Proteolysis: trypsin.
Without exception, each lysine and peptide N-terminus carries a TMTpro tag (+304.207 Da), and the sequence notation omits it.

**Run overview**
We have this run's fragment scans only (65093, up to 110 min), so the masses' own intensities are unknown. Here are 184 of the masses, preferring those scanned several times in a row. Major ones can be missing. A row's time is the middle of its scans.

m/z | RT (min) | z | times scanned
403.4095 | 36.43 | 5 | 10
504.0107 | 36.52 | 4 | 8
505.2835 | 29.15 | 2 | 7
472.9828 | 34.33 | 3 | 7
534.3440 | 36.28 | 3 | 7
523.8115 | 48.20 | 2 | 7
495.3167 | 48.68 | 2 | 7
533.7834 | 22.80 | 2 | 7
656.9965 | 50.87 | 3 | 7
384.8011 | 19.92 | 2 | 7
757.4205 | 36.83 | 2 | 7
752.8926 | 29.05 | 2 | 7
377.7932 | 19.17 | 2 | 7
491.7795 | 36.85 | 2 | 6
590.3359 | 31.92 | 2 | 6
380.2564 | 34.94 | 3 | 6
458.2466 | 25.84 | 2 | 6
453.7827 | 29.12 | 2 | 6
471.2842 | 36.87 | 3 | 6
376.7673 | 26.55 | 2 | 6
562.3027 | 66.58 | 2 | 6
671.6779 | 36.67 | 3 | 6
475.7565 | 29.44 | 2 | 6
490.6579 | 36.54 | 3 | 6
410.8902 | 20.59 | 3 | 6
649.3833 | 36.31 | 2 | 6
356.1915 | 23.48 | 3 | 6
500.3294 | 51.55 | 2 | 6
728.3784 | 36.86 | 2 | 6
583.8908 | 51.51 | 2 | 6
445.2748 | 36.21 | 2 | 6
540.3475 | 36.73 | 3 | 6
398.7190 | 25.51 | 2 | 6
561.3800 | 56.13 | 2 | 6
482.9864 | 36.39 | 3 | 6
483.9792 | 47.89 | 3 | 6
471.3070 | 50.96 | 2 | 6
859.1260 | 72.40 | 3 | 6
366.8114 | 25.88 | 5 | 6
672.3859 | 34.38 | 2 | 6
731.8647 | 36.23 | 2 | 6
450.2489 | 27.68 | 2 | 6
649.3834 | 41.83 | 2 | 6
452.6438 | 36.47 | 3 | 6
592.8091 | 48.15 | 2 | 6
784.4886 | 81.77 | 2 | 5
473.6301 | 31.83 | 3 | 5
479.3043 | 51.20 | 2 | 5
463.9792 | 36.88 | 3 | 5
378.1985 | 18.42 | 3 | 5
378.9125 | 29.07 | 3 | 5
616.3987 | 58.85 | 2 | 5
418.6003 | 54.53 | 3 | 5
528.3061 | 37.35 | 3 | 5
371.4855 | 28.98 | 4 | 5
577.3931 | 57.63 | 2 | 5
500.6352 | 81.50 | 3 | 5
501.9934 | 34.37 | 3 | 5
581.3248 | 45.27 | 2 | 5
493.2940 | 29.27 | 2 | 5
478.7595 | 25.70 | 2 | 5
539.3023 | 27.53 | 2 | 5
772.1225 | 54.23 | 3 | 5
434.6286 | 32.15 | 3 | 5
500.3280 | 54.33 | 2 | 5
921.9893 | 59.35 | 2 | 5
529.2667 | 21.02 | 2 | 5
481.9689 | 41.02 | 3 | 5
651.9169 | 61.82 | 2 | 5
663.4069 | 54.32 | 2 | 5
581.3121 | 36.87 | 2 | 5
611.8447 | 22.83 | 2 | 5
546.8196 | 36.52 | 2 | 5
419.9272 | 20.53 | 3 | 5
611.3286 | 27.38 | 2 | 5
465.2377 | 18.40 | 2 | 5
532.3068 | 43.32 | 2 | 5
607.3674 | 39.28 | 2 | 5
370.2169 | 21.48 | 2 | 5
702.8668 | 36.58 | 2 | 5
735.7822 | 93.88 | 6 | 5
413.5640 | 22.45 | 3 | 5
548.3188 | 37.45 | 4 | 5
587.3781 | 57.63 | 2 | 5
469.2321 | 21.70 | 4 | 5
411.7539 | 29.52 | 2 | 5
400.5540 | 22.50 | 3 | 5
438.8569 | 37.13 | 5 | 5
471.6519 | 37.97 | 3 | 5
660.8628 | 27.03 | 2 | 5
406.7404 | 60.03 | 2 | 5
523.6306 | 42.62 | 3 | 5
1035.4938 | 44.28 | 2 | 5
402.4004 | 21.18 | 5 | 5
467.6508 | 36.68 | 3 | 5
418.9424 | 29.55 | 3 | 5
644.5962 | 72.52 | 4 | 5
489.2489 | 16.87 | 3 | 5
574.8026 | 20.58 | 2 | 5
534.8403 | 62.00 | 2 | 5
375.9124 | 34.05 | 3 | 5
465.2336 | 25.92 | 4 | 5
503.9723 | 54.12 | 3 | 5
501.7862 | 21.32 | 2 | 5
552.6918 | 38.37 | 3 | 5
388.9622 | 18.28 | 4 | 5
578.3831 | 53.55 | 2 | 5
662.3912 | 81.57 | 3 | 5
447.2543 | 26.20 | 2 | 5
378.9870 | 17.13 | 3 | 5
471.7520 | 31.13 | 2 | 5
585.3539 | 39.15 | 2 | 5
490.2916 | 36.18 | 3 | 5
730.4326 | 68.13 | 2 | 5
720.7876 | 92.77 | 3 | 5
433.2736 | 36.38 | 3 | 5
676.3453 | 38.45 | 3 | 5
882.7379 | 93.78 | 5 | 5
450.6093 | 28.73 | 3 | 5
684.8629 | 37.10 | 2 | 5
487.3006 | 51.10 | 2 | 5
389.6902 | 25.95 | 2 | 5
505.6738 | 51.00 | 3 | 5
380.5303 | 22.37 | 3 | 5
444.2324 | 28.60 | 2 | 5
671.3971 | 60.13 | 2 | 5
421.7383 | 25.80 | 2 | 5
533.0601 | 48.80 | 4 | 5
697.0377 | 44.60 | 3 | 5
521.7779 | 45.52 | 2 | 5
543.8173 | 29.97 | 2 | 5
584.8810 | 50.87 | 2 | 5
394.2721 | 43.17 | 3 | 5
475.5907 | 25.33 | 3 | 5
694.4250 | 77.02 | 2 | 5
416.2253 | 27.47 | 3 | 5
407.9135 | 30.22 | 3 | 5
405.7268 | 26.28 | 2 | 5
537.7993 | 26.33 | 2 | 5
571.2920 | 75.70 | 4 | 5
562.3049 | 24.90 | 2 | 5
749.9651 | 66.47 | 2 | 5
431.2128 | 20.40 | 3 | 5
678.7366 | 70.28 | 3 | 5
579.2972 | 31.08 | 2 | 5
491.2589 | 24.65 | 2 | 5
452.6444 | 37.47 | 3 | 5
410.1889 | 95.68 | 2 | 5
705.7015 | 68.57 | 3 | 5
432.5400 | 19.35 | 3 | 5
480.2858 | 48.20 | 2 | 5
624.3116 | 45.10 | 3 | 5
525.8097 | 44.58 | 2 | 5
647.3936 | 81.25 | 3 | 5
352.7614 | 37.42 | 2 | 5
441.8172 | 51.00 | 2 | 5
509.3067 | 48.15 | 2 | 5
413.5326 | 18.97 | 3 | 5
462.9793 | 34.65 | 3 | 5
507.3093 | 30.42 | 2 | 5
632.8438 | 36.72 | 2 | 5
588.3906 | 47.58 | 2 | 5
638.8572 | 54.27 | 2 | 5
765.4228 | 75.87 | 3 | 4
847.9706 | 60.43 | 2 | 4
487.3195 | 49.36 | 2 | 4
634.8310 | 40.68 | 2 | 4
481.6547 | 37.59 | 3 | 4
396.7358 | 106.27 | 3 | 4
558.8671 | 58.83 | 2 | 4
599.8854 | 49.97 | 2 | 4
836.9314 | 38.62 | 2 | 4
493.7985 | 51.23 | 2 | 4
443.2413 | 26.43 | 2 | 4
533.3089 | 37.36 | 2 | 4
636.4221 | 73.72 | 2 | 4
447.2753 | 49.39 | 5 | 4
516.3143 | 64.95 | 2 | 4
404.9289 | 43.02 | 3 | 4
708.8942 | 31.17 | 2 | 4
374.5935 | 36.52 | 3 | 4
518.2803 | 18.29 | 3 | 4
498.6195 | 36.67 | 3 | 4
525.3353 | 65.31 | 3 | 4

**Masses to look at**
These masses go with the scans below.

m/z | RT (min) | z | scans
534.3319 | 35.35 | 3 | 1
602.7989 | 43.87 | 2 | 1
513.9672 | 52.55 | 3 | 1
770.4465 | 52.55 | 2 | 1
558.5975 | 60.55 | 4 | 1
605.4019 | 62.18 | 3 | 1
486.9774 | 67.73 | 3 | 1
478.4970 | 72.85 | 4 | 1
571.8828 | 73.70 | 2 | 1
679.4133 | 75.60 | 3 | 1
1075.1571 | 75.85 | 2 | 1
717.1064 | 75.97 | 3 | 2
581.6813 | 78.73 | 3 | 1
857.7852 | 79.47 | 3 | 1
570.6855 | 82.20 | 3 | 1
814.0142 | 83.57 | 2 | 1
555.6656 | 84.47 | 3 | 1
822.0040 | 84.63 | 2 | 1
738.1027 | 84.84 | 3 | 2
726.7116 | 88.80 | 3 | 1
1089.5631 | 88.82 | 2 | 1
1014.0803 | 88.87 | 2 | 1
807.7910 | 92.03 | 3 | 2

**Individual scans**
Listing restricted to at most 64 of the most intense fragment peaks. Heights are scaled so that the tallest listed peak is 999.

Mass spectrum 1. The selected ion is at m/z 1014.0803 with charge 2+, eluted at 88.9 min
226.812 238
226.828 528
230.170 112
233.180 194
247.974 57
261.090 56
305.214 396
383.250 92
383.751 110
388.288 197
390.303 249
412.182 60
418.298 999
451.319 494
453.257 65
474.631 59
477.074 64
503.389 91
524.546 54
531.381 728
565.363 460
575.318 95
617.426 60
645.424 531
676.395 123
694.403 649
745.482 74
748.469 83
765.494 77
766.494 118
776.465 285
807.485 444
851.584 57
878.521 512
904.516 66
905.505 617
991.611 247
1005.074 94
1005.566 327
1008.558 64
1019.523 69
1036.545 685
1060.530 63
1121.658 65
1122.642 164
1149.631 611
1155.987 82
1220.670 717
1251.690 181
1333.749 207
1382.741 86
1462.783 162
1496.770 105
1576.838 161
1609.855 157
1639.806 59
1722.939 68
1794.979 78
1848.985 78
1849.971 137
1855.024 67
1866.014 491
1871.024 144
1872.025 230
Annotated peaks:
- 418.298: b1
- 531.381: b2
- 1220.670: b8
- 1036.545: b6
- 694.403: y3
- 905.505: b5
- 1149.631: b7
- 645.424: b3
- 878.521: y5
- 451.319: y1
- 565.363: y2
- 807.485: y4
- 305.214: tag ion
- 1005.566: precursor-NH3^2
- 776.465: b4
- 390.303: a1
- 991.611: y6
- 1333.749: b9
- 1251.690: y8
- 1122.642: y7
- 1462.783: b10
- 1576.838: b11
- 1609.855: y11
- 676.395: y3-H2O
- 1496.770: y10
- 1005.074: precursor-H2O^2
- 503.389: a2
- 1382.741: y9
- 748.469: a4
- 1019.523: b6-NH3
- 1008.558: a6
- 617.426: a3
- 261.090: internal ME
Candidate sequences: {"LLNMEMLAIENK": 0.99}

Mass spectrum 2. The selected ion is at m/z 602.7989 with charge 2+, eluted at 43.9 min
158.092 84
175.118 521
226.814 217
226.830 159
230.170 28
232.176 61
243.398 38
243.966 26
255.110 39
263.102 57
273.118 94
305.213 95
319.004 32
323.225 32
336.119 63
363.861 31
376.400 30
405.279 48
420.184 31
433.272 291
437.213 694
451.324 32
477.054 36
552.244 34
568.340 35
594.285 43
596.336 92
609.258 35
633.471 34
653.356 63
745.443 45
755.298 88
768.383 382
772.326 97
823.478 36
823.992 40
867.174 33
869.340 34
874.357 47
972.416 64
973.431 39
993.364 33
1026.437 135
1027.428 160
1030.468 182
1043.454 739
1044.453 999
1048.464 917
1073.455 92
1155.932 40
Annotated peaks:
- 437.213: y3
- 175.118: y1
- 768.383: b4
- 433.272: b1
- 1030.468: b6
- 772.326: y6
- 305.213: tag ion
- 273.118: y2-NH3
- 596.336: b2
- 755.298: y6-NH3
- 158.092: y1-NH3
- 653.356: b3
- 336.119: internal YGD
- 405.279: a1
- 594.285: precursor-NH3^2
- 568.340: a2
- 609.258: y5
- 552.244: y4
- 420.184: y3-NH3
Candidate sequences: {"QYGDFDR": 0.99}

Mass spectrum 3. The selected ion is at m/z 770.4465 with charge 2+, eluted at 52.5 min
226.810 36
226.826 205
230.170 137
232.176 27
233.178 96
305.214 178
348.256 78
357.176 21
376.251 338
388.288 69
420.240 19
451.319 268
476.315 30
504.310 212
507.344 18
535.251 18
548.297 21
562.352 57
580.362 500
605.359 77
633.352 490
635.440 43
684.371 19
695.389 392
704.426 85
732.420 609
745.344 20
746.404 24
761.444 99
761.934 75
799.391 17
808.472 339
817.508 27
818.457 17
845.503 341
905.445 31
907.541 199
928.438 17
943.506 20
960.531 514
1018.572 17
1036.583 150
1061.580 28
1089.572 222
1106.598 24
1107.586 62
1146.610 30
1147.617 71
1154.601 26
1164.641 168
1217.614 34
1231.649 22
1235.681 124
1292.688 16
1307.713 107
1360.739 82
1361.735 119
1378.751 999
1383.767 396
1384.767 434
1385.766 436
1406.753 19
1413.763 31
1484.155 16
Annotated peaks:
- 732.420: b4
- 960.531: b6
- 580.362: y2
- 633.352: b3
- 695.389: y3
- 845.503: b5
- 808.472: y4
- 376.251: b1
- 451.319: y1
- 1089.572: b7
- 504.310: b2
- 907.541: y5
- 305.214: tag ion
- 1164.641: y7
- 1036.583: y6
- 761.444: precursor-H2O^2
- 704.426: a4
- 348.256: a1
- 605.359: a3
- 761.934: precursor-NH3^2
- 1147.617: y7-NH3
- 562.352: y2-H2O
- 476.315: a2
- 1061.580: a7
- 817.508: a5
- 357.176: internal QEV
- 943.506: b6-NH3
- 1018.572: y6-H2O
Candidate sequences: {"AQEVIDEK": 0.99}

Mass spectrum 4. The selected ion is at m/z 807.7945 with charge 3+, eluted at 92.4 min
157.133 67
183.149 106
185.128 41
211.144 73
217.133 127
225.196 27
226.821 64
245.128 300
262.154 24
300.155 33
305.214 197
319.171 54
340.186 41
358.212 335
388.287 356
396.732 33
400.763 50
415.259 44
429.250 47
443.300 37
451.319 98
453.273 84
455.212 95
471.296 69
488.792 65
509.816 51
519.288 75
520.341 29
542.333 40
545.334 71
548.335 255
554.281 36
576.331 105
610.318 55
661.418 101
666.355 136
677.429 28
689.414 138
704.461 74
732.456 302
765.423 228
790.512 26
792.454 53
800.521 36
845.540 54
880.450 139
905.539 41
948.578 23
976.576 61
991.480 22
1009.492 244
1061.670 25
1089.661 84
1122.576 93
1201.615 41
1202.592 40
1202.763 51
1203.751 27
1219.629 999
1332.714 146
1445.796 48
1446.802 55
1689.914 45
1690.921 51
Annotated peaks: -
Candidate sequences: not identified

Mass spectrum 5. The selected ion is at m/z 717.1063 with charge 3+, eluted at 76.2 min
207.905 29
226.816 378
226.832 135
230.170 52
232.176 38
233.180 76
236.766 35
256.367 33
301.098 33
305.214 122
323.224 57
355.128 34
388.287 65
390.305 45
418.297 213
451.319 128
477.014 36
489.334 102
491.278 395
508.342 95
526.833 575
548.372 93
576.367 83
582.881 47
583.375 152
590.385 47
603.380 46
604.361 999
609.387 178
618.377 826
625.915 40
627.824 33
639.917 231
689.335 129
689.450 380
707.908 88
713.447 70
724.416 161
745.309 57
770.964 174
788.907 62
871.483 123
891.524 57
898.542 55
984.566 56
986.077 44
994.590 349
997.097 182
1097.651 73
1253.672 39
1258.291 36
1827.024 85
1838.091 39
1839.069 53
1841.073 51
Annotated peaks:
- 526.833: b4^2
- 639.917: b6^2
- 418.297: b1
- 609.387: y3
- 770.964: b8^2
- 724.416: y4
- 583.375: b5^2
- 451.319: y1
- 871.483: y5
- 305.214: tag ion
- 508.342: y2
- 1097.651: y7
- 713.447: b7^2
- 984.566: y6
- 390.305: a1
Candidate sequences: {"LKSDILFDTGK": 0.99}

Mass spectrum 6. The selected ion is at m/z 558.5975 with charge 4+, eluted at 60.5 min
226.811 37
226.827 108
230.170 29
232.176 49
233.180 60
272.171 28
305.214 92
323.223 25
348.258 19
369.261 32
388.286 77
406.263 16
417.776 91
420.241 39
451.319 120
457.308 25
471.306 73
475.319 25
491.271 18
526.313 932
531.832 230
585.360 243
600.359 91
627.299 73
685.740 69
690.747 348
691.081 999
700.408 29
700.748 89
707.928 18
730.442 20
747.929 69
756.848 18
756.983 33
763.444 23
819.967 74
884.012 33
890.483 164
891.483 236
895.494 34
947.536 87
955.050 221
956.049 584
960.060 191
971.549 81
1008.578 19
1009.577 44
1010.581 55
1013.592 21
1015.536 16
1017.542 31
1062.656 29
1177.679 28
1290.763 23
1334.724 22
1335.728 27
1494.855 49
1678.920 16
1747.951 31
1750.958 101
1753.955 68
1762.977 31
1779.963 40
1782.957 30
Annotated peaks:
- 585.360: b5^2
- 531.832: y6^2
- 451.319: y1
- 305.214: tag ion
- 417.776: y4^2
- 471.306: b3^2
- 747.929: y10^2
- 1494.855: y10
- 369.261: b1^2
- 1062.656: y6
- 1177.679: y7
- 1290.763: y8
- 763.444: b8^2
Candidate sequences: {"KGFIDVEQVRK": 0.99}

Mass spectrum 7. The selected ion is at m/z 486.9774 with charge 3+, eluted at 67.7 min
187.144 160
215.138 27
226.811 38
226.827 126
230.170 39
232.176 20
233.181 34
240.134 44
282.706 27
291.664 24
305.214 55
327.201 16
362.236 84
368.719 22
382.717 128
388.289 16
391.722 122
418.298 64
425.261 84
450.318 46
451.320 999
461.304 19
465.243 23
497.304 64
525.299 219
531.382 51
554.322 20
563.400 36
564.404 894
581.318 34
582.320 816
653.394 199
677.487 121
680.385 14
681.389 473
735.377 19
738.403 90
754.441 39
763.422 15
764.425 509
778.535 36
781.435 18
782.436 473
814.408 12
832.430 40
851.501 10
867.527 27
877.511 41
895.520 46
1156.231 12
Annotated peaks:
- 451.320: y1
- 564.404: y2
- 582.320: b3
- 764.425: b5-H2O
- 681.389: b4
- 782.436: b5
- 525.299: b2
- 653.394: a4
- 187.144: internal TI-CO
- 677.487: y3
- 362.236: b1
- 497.304: a2
- 305.214: tag ion
- 895.520: b6
- 877.511: b6-H2O
- 754.441: a5
- 778.535: y4
- 282.706: y2^2
- 867.527: a6
- 215.138: internal TI
- 554.322: a3
Candidate sequences: {"GYGVTIIK": 0.99}

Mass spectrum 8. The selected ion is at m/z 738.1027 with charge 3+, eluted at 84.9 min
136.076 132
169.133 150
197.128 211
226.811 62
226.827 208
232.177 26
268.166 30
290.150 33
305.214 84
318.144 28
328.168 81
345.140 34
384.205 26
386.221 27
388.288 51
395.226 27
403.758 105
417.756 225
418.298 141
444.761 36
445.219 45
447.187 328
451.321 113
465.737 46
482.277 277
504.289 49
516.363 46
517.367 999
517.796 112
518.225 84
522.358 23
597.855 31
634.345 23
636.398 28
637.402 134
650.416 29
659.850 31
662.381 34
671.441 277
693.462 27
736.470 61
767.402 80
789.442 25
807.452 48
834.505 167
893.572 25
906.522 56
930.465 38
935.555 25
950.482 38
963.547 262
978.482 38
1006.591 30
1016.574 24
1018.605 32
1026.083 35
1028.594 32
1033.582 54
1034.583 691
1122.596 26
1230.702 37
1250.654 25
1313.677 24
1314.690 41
Annotated peaks:
- 418.298: b1
- 637.402: y2
- 451.321: y1
- 305.214: tag ion
- 736.470: y3
- 906.522: b6
- 807.452: b5
- 1122.596: b8
- 1250.654: b9
- 789.442: b5-H2O
Candidate sequences: {"LSQSSVTDQILVWK": 0.90}

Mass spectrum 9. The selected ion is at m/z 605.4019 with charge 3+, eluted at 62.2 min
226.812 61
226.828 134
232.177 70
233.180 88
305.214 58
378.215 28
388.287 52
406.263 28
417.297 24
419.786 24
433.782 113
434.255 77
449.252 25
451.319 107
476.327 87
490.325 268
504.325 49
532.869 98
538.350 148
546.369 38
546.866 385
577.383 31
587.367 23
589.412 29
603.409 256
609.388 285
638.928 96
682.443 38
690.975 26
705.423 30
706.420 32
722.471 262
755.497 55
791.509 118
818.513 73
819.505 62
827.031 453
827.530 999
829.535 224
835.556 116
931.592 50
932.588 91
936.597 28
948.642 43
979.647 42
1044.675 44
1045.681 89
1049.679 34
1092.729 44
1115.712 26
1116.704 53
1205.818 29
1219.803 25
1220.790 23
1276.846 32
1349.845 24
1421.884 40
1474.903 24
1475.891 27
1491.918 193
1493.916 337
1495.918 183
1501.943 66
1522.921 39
Annotated peaks:
- 546.866: b4^2
- 609.388: y3
- 490.325: b3^2
- 722.471: y4
- 603.409: b5^2
- 538.350: y2
- 835.556: y5
- 433.782: b2^2
- 451.319: y1
- 638.928: b6^2
- 434.255: b1
- 305.214: tag ion
- 1092.729: b4
- 948.642: y6
- 979.647: b3
- 682.443: b7^2
- 1276.846: b6
- 1205.818: b5
- 406.263: a1
- 690.975: y7^2
Candidate sequences: {"EKLIIASK": 0.99}

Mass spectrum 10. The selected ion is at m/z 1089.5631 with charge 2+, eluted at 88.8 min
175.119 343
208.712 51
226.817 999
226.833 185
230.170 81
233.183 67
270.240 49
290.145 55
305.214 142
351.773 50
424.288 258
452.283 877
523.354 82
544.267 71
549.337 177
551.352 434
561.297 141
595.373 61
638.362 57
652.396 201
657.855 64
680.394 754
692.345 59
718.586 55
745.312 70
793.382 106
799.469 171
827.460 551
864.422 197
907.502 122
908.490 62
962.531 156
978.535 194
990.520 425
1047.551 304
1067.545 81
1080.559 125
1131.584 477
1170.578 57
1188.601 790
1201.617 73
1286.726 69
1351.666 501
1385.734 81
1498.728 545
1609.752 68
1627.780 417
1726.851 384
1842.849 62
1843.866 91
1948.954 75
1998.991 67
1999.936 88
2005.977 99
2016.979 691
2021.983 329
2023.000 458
Annotated peaks:
- 452.283: b1
- 1188.601: y12
- 680.394: b3
- 827.460: b4
- 1498.728: y14
- 1351.666: y13
- 1131.584: y11
- 551.352: b2
- 990.520: b5
- 1627.780: y15
- 1726.851: y16
- 175.119: y1
- 1047.551: b6
- 424.288: a1
- 652.396: a3
- 864.422: y8
- 799.469: a4
- 962.531: a5
- 305.214: tag ion
- 561.297: y5
- 1080.559: precursor-H2O^2
- 793.382: y7
- 523.354: a2
- 1385.734: b10
- 1201.617: b8
- 544.267: y5-NH3
- 1609.752: y15-H2O
- 692.345: y6
- 1170.578: y12-H2O
- 290.145: y2
Candidate sequences: {"FVEFYGPGLATMSLADR": 0.99}

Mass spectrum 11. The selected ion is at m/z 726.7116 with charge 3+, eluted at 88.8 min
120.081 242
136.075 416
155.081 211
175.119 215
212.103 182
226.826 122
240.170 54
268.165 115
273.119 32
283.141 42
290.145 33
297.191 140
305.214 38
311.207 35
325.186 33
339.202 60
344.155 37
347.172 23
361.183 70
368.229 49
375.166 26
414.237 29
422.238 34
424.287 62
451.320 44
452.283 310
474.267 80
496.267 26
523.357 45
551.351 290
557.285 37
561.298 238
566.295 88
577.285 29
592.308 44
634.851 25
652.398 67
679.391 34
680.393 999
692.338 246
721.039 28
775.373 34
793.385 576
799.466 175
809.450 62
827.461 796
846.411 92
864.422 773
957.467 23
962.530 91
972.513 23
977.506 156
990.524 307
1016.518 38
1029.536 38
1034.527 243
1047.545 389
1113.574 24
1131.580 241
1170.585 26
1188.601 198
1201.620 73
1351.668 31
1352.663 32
Same neutral mass as scan 10, at another charge and at about the same time. Shared peaks include scan 10's y2, y5, y6, y7, y8, y11, y12 and y13.
Annotated peaks:
- 680.393: b3
- 827.461: b4
- 864.422: y8
- 793.385: y7
- 136.075: immonium Y
- 1047.545: b6
- 452.283: b1
- 990.524: b5
- 551.351: b2
- 692.338: y6
- 1034.527: y10
- 120.081: immonium F
- 1131.580: y11
- 561.298: y5
- 175.119: y1
- 155.081: internal GP
- 1188.601: y12
- 212.103: internal GPG
- 799.466: a4
- 977.506: y9
- 268.165: internal PGL
- 846.411: y8-H2O
- 962.530: a5
- 566.295: y11^2
- 474.267: y4
- 1201.620: b8
- 361.183: y3
- 652.398: a3
- 809.450: b4-H2O
- 424.287: a1
- 339.202: internal PGLA
- 523.357: a2
- 1016.518: y10-H2O
- 305.214: tag ion
- 1029.536: b6-H2O
- 557.285: y11-H2O^2
- 344.155: y3-NH3
- 775.373: y7-H2O
- 325.186: internal GPGL
- 290.145: y2
- 273.119: y2-NH3
- 1352.663: y13 isotope
- 1351.668: y13
- 721.039: precursor-NH3^3
- 1170.585: y12-H2O
- 375.166: internal YGPG
- 1113.574: y11-H2O
- 972.513: b5-H2O
Candidate sequences: {"FVEFYGPGLATMSLADR": 0.99}

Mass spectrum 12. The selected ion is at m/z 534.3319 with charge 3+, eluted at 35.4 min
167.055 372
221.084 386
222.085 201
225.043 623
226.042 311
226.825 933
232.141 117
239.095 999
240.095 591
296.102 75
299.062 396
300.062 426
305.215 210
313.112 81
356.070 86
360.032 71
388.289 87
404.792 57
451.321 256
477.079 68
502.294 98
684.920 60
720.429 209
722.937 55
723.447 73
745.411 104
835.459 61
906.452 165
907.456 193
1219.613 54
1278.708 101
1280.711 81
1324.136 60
Annotated peaks: -
Candidate sequences: no peptide assigned

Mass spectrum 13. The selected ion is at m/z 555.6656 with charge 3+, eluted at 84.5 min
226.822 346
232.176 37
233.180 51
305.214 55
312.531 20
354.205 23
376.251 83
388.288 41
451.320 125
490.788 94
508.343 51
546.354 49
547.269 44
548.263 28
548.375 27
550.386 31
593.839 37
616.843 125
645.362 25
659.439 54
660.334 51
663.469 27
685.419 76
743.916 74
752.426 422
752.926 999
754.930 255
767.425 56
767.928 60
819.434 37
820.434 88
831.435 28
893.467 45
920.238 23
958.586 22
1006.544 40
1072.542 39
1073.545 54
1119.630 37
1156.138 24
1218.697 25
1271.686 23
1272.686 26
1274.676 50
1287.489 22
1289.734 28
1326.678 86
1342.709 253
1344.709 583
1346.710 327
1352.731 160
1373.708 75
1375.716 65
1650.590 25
Annotated peaks:
- 451.320: y1
- 376.251: b1
- 685.419: y3
- 305.214: tag ion
- 659.439: b4
- 546.354: b3
- 893.467: y5
- 1006.544: y6
- 1119.630: y7
- 1289.734: y9
- 1218.697: y8
- 645.362: y9^2
Candidate sequences: {"AAVLLADSFK, carrying a sodium ion in place of a proton (+21.982 Da) at an undetermined site": 0.40}

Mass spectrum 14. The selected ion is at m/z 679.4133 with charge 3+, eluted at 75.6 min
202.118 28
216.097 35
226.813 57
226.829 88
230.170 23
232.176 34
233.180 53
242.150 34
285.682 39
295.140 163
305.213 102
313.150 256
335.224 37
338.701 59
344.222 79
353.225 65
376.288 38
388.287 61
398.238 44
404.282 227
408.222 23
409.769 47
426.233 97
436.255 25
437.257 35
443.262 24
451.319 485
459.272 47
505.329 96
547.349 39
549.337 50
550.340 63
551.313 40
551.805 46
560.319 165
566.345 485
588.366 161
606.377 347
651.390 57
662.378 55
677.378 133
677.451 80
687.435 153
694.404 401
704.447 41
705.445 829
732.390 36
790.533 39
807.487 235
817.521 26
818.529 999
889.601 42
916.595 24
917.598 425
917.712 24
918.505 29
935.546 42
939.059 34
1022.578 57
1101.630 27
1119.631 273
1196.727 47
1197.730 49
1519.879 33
Annotated peaks:
- 818.529: b5
- 705.445: b4
- 566.345: y2
- 451.319: y1
- 917.598: b6
- 694.404: y3
- 606.377: b3
- 1119.631: y7
- 313.150: internal PSQ
- 807.487: y4
- 404.282: b1
- 560.319: y7^2
- 295.140: internal PSQ-H2O
- 588.366: b3-H2O
- 687.435: b4-H2O
- 677.378: y3-NH3
- 305.213: tag ion
- 426.233: internal PSQL
- 505.329: b2
- 677.451: a4
- 338.701: y3-H2O^2
- 1022.578: y6
- 459.272: y5-H2O^2
- 551.805: y7-NH3^2
- 889.601: a6
- 935.546: y5
- 551.313: y7-H2O^2
- 790.533: a5
- 376.288: a1
- 216.097: internal SQ
- 242.150: internal QL
- 1101.630: y7-H2O
Candidate sequences: {"VTTVLVPSQLQDK": 0.99}

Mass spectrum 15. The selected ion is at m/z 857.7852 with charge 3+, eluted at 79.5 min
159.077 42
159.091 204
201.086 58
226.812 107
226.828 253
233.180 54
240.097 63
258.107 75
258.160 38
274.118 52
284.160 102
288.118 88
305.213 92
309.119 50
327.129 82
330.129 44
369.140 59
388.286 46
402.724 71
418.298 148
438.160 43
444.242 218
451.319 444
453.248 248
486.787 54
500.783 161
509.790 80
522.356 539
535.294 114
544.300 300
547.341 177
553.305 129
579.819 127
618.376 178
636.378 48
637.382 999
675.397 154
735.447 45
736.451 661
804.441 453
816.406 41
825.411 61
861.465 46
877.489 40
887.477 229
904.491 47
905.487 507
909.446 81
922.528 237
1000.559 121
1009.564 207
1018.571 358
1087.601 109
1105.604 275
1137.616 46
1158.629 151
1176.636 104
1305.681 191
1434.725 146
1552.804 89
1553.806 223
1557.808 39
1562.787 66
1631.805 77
Annotated peaks:
- 637.382: y3
- 736.451: y4
- 522.356: y2
- 905.487: b6
- 804.441: b5
- 451.319: y1
- 1018.571: b7
- 1105.604: b8
- 922.528: y5
- 887.477: b6-H2O
- 1009.564: y6
- 159.091: immonium W
- 1305.681: b10
- 618.376: b3
- 547.341: b2
- 675.397: b4
- 1158.629: b9-H2O
- 418.298: b1
- 1434.725: b11
- 1000.559: b7-H2O
- 1087.601: b8-H2O
- 1176.636: b9
- 305.213: tag ion
- 288.118: internal GET
- 1631.805: b13-H2O
- 258.107: internal EQ
- 1562.787: b12
- 240.097: internal EQ-H2O
- 825.411: y12-NH3^2
- 201.086: internal EA
- 274.118: internal SW
- 1137.616: y7
- 330.129: internal AEE
- 159.077: internal SA
- 877.489: a6
Candidate sequences: {"LEAGETLSAEEQSWVDAK": 0.99}

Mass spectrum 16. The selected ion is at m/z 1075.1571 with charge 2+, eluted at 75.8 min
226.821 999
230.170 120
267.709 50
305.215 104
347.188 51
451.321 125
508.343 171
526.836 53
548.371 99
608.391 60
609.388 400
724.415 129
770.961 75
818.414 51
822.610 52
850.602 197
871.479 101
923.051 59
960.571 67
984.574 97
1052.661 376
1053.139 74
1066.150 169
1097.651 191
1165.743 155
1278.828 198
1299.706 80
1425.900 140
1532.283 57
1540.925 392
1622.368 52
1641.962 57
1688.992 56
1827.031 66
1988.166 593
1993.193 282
The same neutral mass as scan 5, in a different charge state and at about the same time. Recurring here: scan 5's b8^2, y1, y2, y3, y4, y5, y6 and y7.
Annotated peaks:
- 609.388: y3
- 1540.925: b8
- 1052.661: b4
- 1278.828: b6
- 850.602: b2
- 1097.651: y7
- 508.343: y2
- 1066.150: precursor-H2O^2
- 1165.743: b5
- 1425.900: b7
- 724.415: y4
- 451.321: y1
- 305.215: tag ion
- 871.479: y5
- 984.574: y6
- 1299.706: y9
- 770.961: b8^2
- 1641.962: b9
- 822.610: a2
Candidate sequences: {"LKSDILFDTGK": 0.99}

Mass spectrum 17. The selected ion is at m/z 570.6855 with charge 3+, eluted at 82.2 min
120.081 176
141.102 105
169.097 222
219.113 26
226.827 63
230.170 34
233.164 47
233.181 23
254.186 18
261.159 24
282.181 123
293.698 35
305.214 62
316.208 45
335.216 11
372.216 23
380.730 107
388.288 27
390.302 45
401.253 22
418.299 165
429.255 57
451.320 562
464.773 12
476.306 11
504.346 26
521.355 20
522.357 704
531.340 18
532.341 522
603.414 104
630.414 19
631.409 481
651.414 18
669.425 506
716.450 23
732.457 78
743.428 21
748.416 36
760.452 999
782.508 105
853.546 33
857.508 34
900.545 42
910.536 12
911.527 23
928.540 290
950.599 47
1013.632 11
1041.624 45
Annotated peaks:
- 760.452: b4
- 522.357: y2
- 451.320: y1
- 532.341: b2
- 669.425: y3
- 631.409: b3
- 928.540: b6
- 169.097: internal PA
- 120.081: immonium F
- 418.299: b1
- 282.181: internal PAL
- 141.102: internal PA-CO
- 782.508: y4
- 603.414: a3
- 732.457: a4
- 305.214: tag ion
- 950.599: y6
- 233.164: internal LF-CO
- 390.302: a1
- 1041.624: b7
- 900.545: a6
- 857.508: b5
- 853.546: y5
- 219.113: internal FA
- 504.346: a2
- 261.159: internal LF
- 743.428: b4-NH3
- 651.414: y3-H2O
- 910.536: b6-H2O
- 1013.632: a7
- 335.216: y3^2
Candidate sequences: {"LNVEPALFAK": 0.99}

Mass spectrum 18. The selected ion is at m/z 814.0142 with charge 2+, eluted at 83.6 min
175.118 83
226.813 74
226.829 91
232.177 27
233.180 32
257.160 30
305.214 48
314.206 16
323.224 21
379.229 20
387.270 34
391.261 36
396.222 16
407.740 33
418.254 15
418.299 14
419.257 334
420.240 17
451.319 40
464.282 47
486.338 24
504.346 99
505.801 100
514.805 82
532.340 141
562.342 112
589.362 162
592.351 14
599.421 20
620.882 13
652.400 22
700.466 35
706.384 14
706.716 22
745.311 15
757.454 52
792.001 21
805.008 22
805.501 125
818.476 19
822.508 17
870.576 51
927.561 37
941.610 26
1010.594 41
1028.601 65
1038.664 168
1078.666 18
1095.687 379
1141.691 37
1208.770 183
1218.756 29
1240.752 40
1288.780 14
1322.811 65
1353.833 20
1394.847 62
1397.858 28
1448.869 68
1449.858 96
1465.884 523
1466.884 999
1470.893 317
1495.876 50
Annotated peaks:
- 1095.687: y11
- 419.257: b1
- 1208.770: y12
- 1038.664: y10
- 589.362: b3
- 532.340: b2
- 805.501: precursor-NH3^2
- 504.346: a2
- 175.118: y1
- 1028.601: b8
- 757.454: b5
- 870.576: y8
- 305.214: tag ion
- 1010.594: b8-H2O
- 1240.752: b10
- 927.561: b7
- 1141.691: b9
- 391.261: a1
- 700.466: y6
- 387.270: y3
- 257.160: y2-NH3
- 941.610: y9
- 486.338: y4
- 805.008: precursor-H2O^2
- 599.421: y5
- 1353.833: b11
- 1078.666: y11-NH3
- 314.206: internal TIV
Candidate sequences: {"NIGPAGLTIVIVR": 0.99}

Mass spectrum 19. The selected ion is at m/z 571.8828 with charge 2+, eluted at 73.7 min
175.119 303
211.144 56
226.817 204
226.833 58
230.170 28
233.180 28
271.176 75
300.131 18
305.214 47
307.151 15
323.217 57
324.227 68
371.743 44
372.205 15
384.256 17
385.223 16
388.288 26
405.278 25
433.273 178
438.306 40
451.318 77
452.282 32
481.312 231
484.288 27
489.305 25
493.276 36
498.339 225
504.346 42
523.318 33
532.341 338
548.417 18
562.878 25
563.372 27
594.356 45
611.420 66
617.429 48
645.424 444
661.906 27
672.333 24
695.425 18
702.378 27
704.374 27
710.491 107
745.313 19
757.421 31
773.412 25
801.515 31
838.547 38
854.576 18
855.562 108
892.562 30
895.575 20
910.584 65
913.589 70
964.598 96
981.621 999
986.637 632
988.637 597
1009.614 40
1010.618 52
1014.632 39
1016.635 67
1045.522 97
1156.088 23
Annotated peaks:
- 645.424: b3
- 532.341: b2
- 175.119: y1
- 481.312: y4-NH3
- 498.339: y4
- 433.273: b1
- 855.562: b5
- 710.491: y6
- 271.176: y2-NH3
- 324.227: internal IPL
- 611.420: y5
- 617.429: a3
- 305.214: tag ion
- 504.346: a2
- 563.372: precursor-NH3^2
- 405.278: a1
- 562.878: precursor-H2O^2
- 384.256: y3-NH3
Candidate sequences: {"QVIPLLR": 0.95}

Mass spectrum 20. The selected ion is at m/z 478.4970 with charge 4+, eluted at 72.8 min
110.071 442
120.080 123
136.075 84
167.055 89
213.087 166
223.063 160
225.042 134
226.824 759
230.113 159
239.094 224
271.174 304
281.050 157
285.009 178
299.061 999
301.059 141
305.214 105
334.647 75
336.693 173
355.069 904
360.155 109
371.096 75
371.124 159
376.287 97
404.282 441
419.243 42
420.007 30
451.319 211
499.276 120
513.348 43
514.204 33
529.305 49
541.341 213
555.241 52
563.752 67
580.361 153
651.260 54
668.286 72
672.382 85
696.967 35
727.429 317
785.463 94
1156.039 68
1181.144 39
Annotated peaks:
- 110.071: immonium H
- 404.282: b1
- 271.174: b2^2
- 541.341: b2
- 336.693: b3^2
- 120.080: immonium F
- 499.276: b6^2
- 360.155: internal PDF
- 305.214: tag ion
- 376.287: a1
- 785.463: b4
- 672.382: b3
- 334.647: y5^2
- 668.286: y5
- 563.752: y9^2
- 651.260: y5-NH3
- 555.241: y9-NH3^2
- 513.348: a2
- 514.204: y4-NH3
Candidate sequences: {"VHMLPDFVHFNHN": 0.99}

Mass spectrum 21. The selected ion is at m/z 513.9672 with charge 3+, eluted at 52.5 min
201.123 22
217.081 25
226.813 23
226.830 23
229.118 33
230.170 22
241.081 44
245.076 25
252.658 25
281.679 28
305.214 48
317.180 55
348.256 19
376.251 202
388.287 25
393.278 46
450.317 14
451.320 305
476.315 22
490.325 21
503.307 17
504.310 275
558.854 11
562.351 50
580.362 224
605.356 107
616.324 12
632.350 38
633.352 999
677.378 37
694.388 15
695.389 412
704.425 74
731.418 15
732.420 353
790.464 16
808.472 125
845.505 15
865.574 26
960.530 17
Same neutral mass as scan 3, at another charge and at about the same time. Recurring here: scan 3's b3, b4, b5, b6, y1, y2, y3 and y4.
Annotated peaks:
- 633.352: b3
- 695.389: y3
- 732.420: b4
- 451.320: y1
- 504.310: b2
- 580.362: y2
- 376.251: b1
- 808.472: y4
- 605.356: a3
- 704.425: a4
- 562.351: y2-H2O
- 305.214: tag ion
- 677.378: y3-H2O
- 229.118: internal EV
- 281.679: y2-H2O^2
- 217.081: internal DE-CO
- 245.076: internal DE
- 201.123: internal EV-CO
- 476.315: a2
- 348.256: a1
- 960.530: b6
- 790.464: y4-H2O
- 845.505: b5
- 616.324: b3-NH3
Candidate sequences: {"AQEVIDEK": 0.99}

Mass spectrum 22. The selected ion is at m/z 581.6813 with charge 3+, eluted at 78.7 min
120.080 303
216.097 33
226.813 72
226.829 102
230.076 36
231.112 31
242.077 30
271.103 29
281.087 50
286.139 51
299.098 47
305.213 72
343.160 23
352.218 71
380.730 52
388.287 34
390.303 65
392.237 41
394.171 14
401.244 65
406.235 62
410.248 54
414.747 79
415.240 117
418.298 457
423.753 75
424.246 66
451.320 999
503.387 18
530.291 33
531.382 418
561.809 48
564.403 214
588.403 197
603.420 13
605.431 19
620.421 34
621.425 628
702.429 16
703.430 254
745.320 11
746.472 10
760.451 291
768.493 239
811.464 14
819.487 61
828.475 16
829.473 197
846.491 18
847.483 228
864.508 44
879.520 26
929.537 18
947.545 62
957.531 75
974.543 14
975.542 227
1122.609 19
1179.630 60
Annotated peaks:
- 451.320: y1
- 621.425: y3
- 418.298: b1
- 531.382: b2
- 120.080: immonium F
- 760.451: b5
- 703.430: b4
- 768.493: y4
- 847.483: b6
- 975.542: b7
- 564.403: y2
- 588.403: b3
- 829.473: b6-H2O
- 957.531: b7-H2O
- 305.213: tag ion
- 390.303: a1
- 947.545: a7
- 819.487: a6
- 1179.630: b9
- 286.139: internal LGD
- 230.076: internal GDG
- 216.097: internal SQ
- 879.520: y5-NH3
- 343.160: internal LGDG
- 1122.609: b8
- 503.387: a2
Candidate sequences: {"LLGDGSQFGIK": 0.99}

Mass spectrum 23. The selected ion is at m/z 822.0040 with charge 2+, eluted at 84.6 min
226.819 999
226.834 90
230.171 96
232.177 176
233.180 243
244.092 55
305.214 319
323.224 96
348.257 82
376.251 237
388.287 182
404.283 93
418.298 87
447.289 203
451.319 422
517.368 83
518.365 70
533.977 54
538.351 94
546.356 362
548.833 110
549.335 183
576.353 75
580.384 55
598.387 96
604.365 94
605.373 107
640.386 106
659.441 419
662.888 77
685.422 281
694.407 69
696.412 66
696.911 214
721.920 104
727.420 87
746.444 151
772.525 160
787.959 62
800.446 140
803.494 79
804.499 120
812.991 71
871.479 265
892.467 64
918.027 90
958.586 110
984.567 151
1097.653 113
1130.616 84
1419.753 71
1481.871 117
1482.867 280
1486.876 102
Annotated peaks:
- 451.319: y1
- 659.441: b4
- 546.356: b3
- 305.214: tag ion
- 685.422: y3
- 871.479: y5
- 376.251: b1
- 447.289: b2
- 549.335: y7^2
- 772.525: b5
- 984.567: y6
- 800.446: y4
- 1097.653: y7
- 958.586: b7
- 598.387: y2
- 348.257: a1
- 812.991: precursor-H2O^2
- 518.365: a3
Candidate sequences: {"AAVLLADSFK": 0.99}

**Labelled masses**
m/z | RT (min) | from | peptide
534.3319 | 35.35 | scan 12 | unknown
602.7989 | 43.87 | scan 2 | QYGDFDR
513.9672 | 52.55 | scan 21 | AQEVIDEK
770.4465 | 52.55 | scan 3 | AQEVIDEK
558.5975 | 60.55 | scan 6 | KGFIDVEQVRK
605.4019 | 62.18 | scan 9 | EKLIIASK
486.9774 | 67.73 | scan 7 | GYGVTIIK
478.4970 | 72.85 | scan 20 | VHMLPDFVHFNHN
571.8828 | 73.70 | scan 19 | QVIPLLR
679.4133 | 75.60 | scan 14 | VTTVLVPSQLQDK
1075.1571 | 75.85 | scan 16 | LKSDILFDTGK
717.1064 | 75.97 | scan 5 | LKSDILFDTGK
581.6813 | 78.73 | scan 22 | LLGDGSQFGIK
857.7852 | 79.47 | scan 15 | LEAGETLSAEEQSWVDAK
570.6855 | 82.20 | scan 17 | LNVEPALFAK
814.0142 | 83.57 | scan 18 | NIGPAGLTIVIVR
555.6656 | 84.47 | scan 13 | AAVLLADSFK, carrying a sodium ion in place of a proton (+21.982 Da) at an undetermined site (only a guess)
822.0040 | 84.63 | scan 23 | AAVLLADSFK
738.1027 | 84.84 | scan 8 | LSQSSVTDQILVWK
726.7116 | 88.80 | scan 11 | FVEFYGPGLATMSLADR
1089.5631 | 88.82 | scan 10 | FVEFYGPGLATMSLADR
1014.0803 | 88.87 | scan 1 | LLNMEMLAIENK
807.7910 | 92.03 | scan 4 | unknown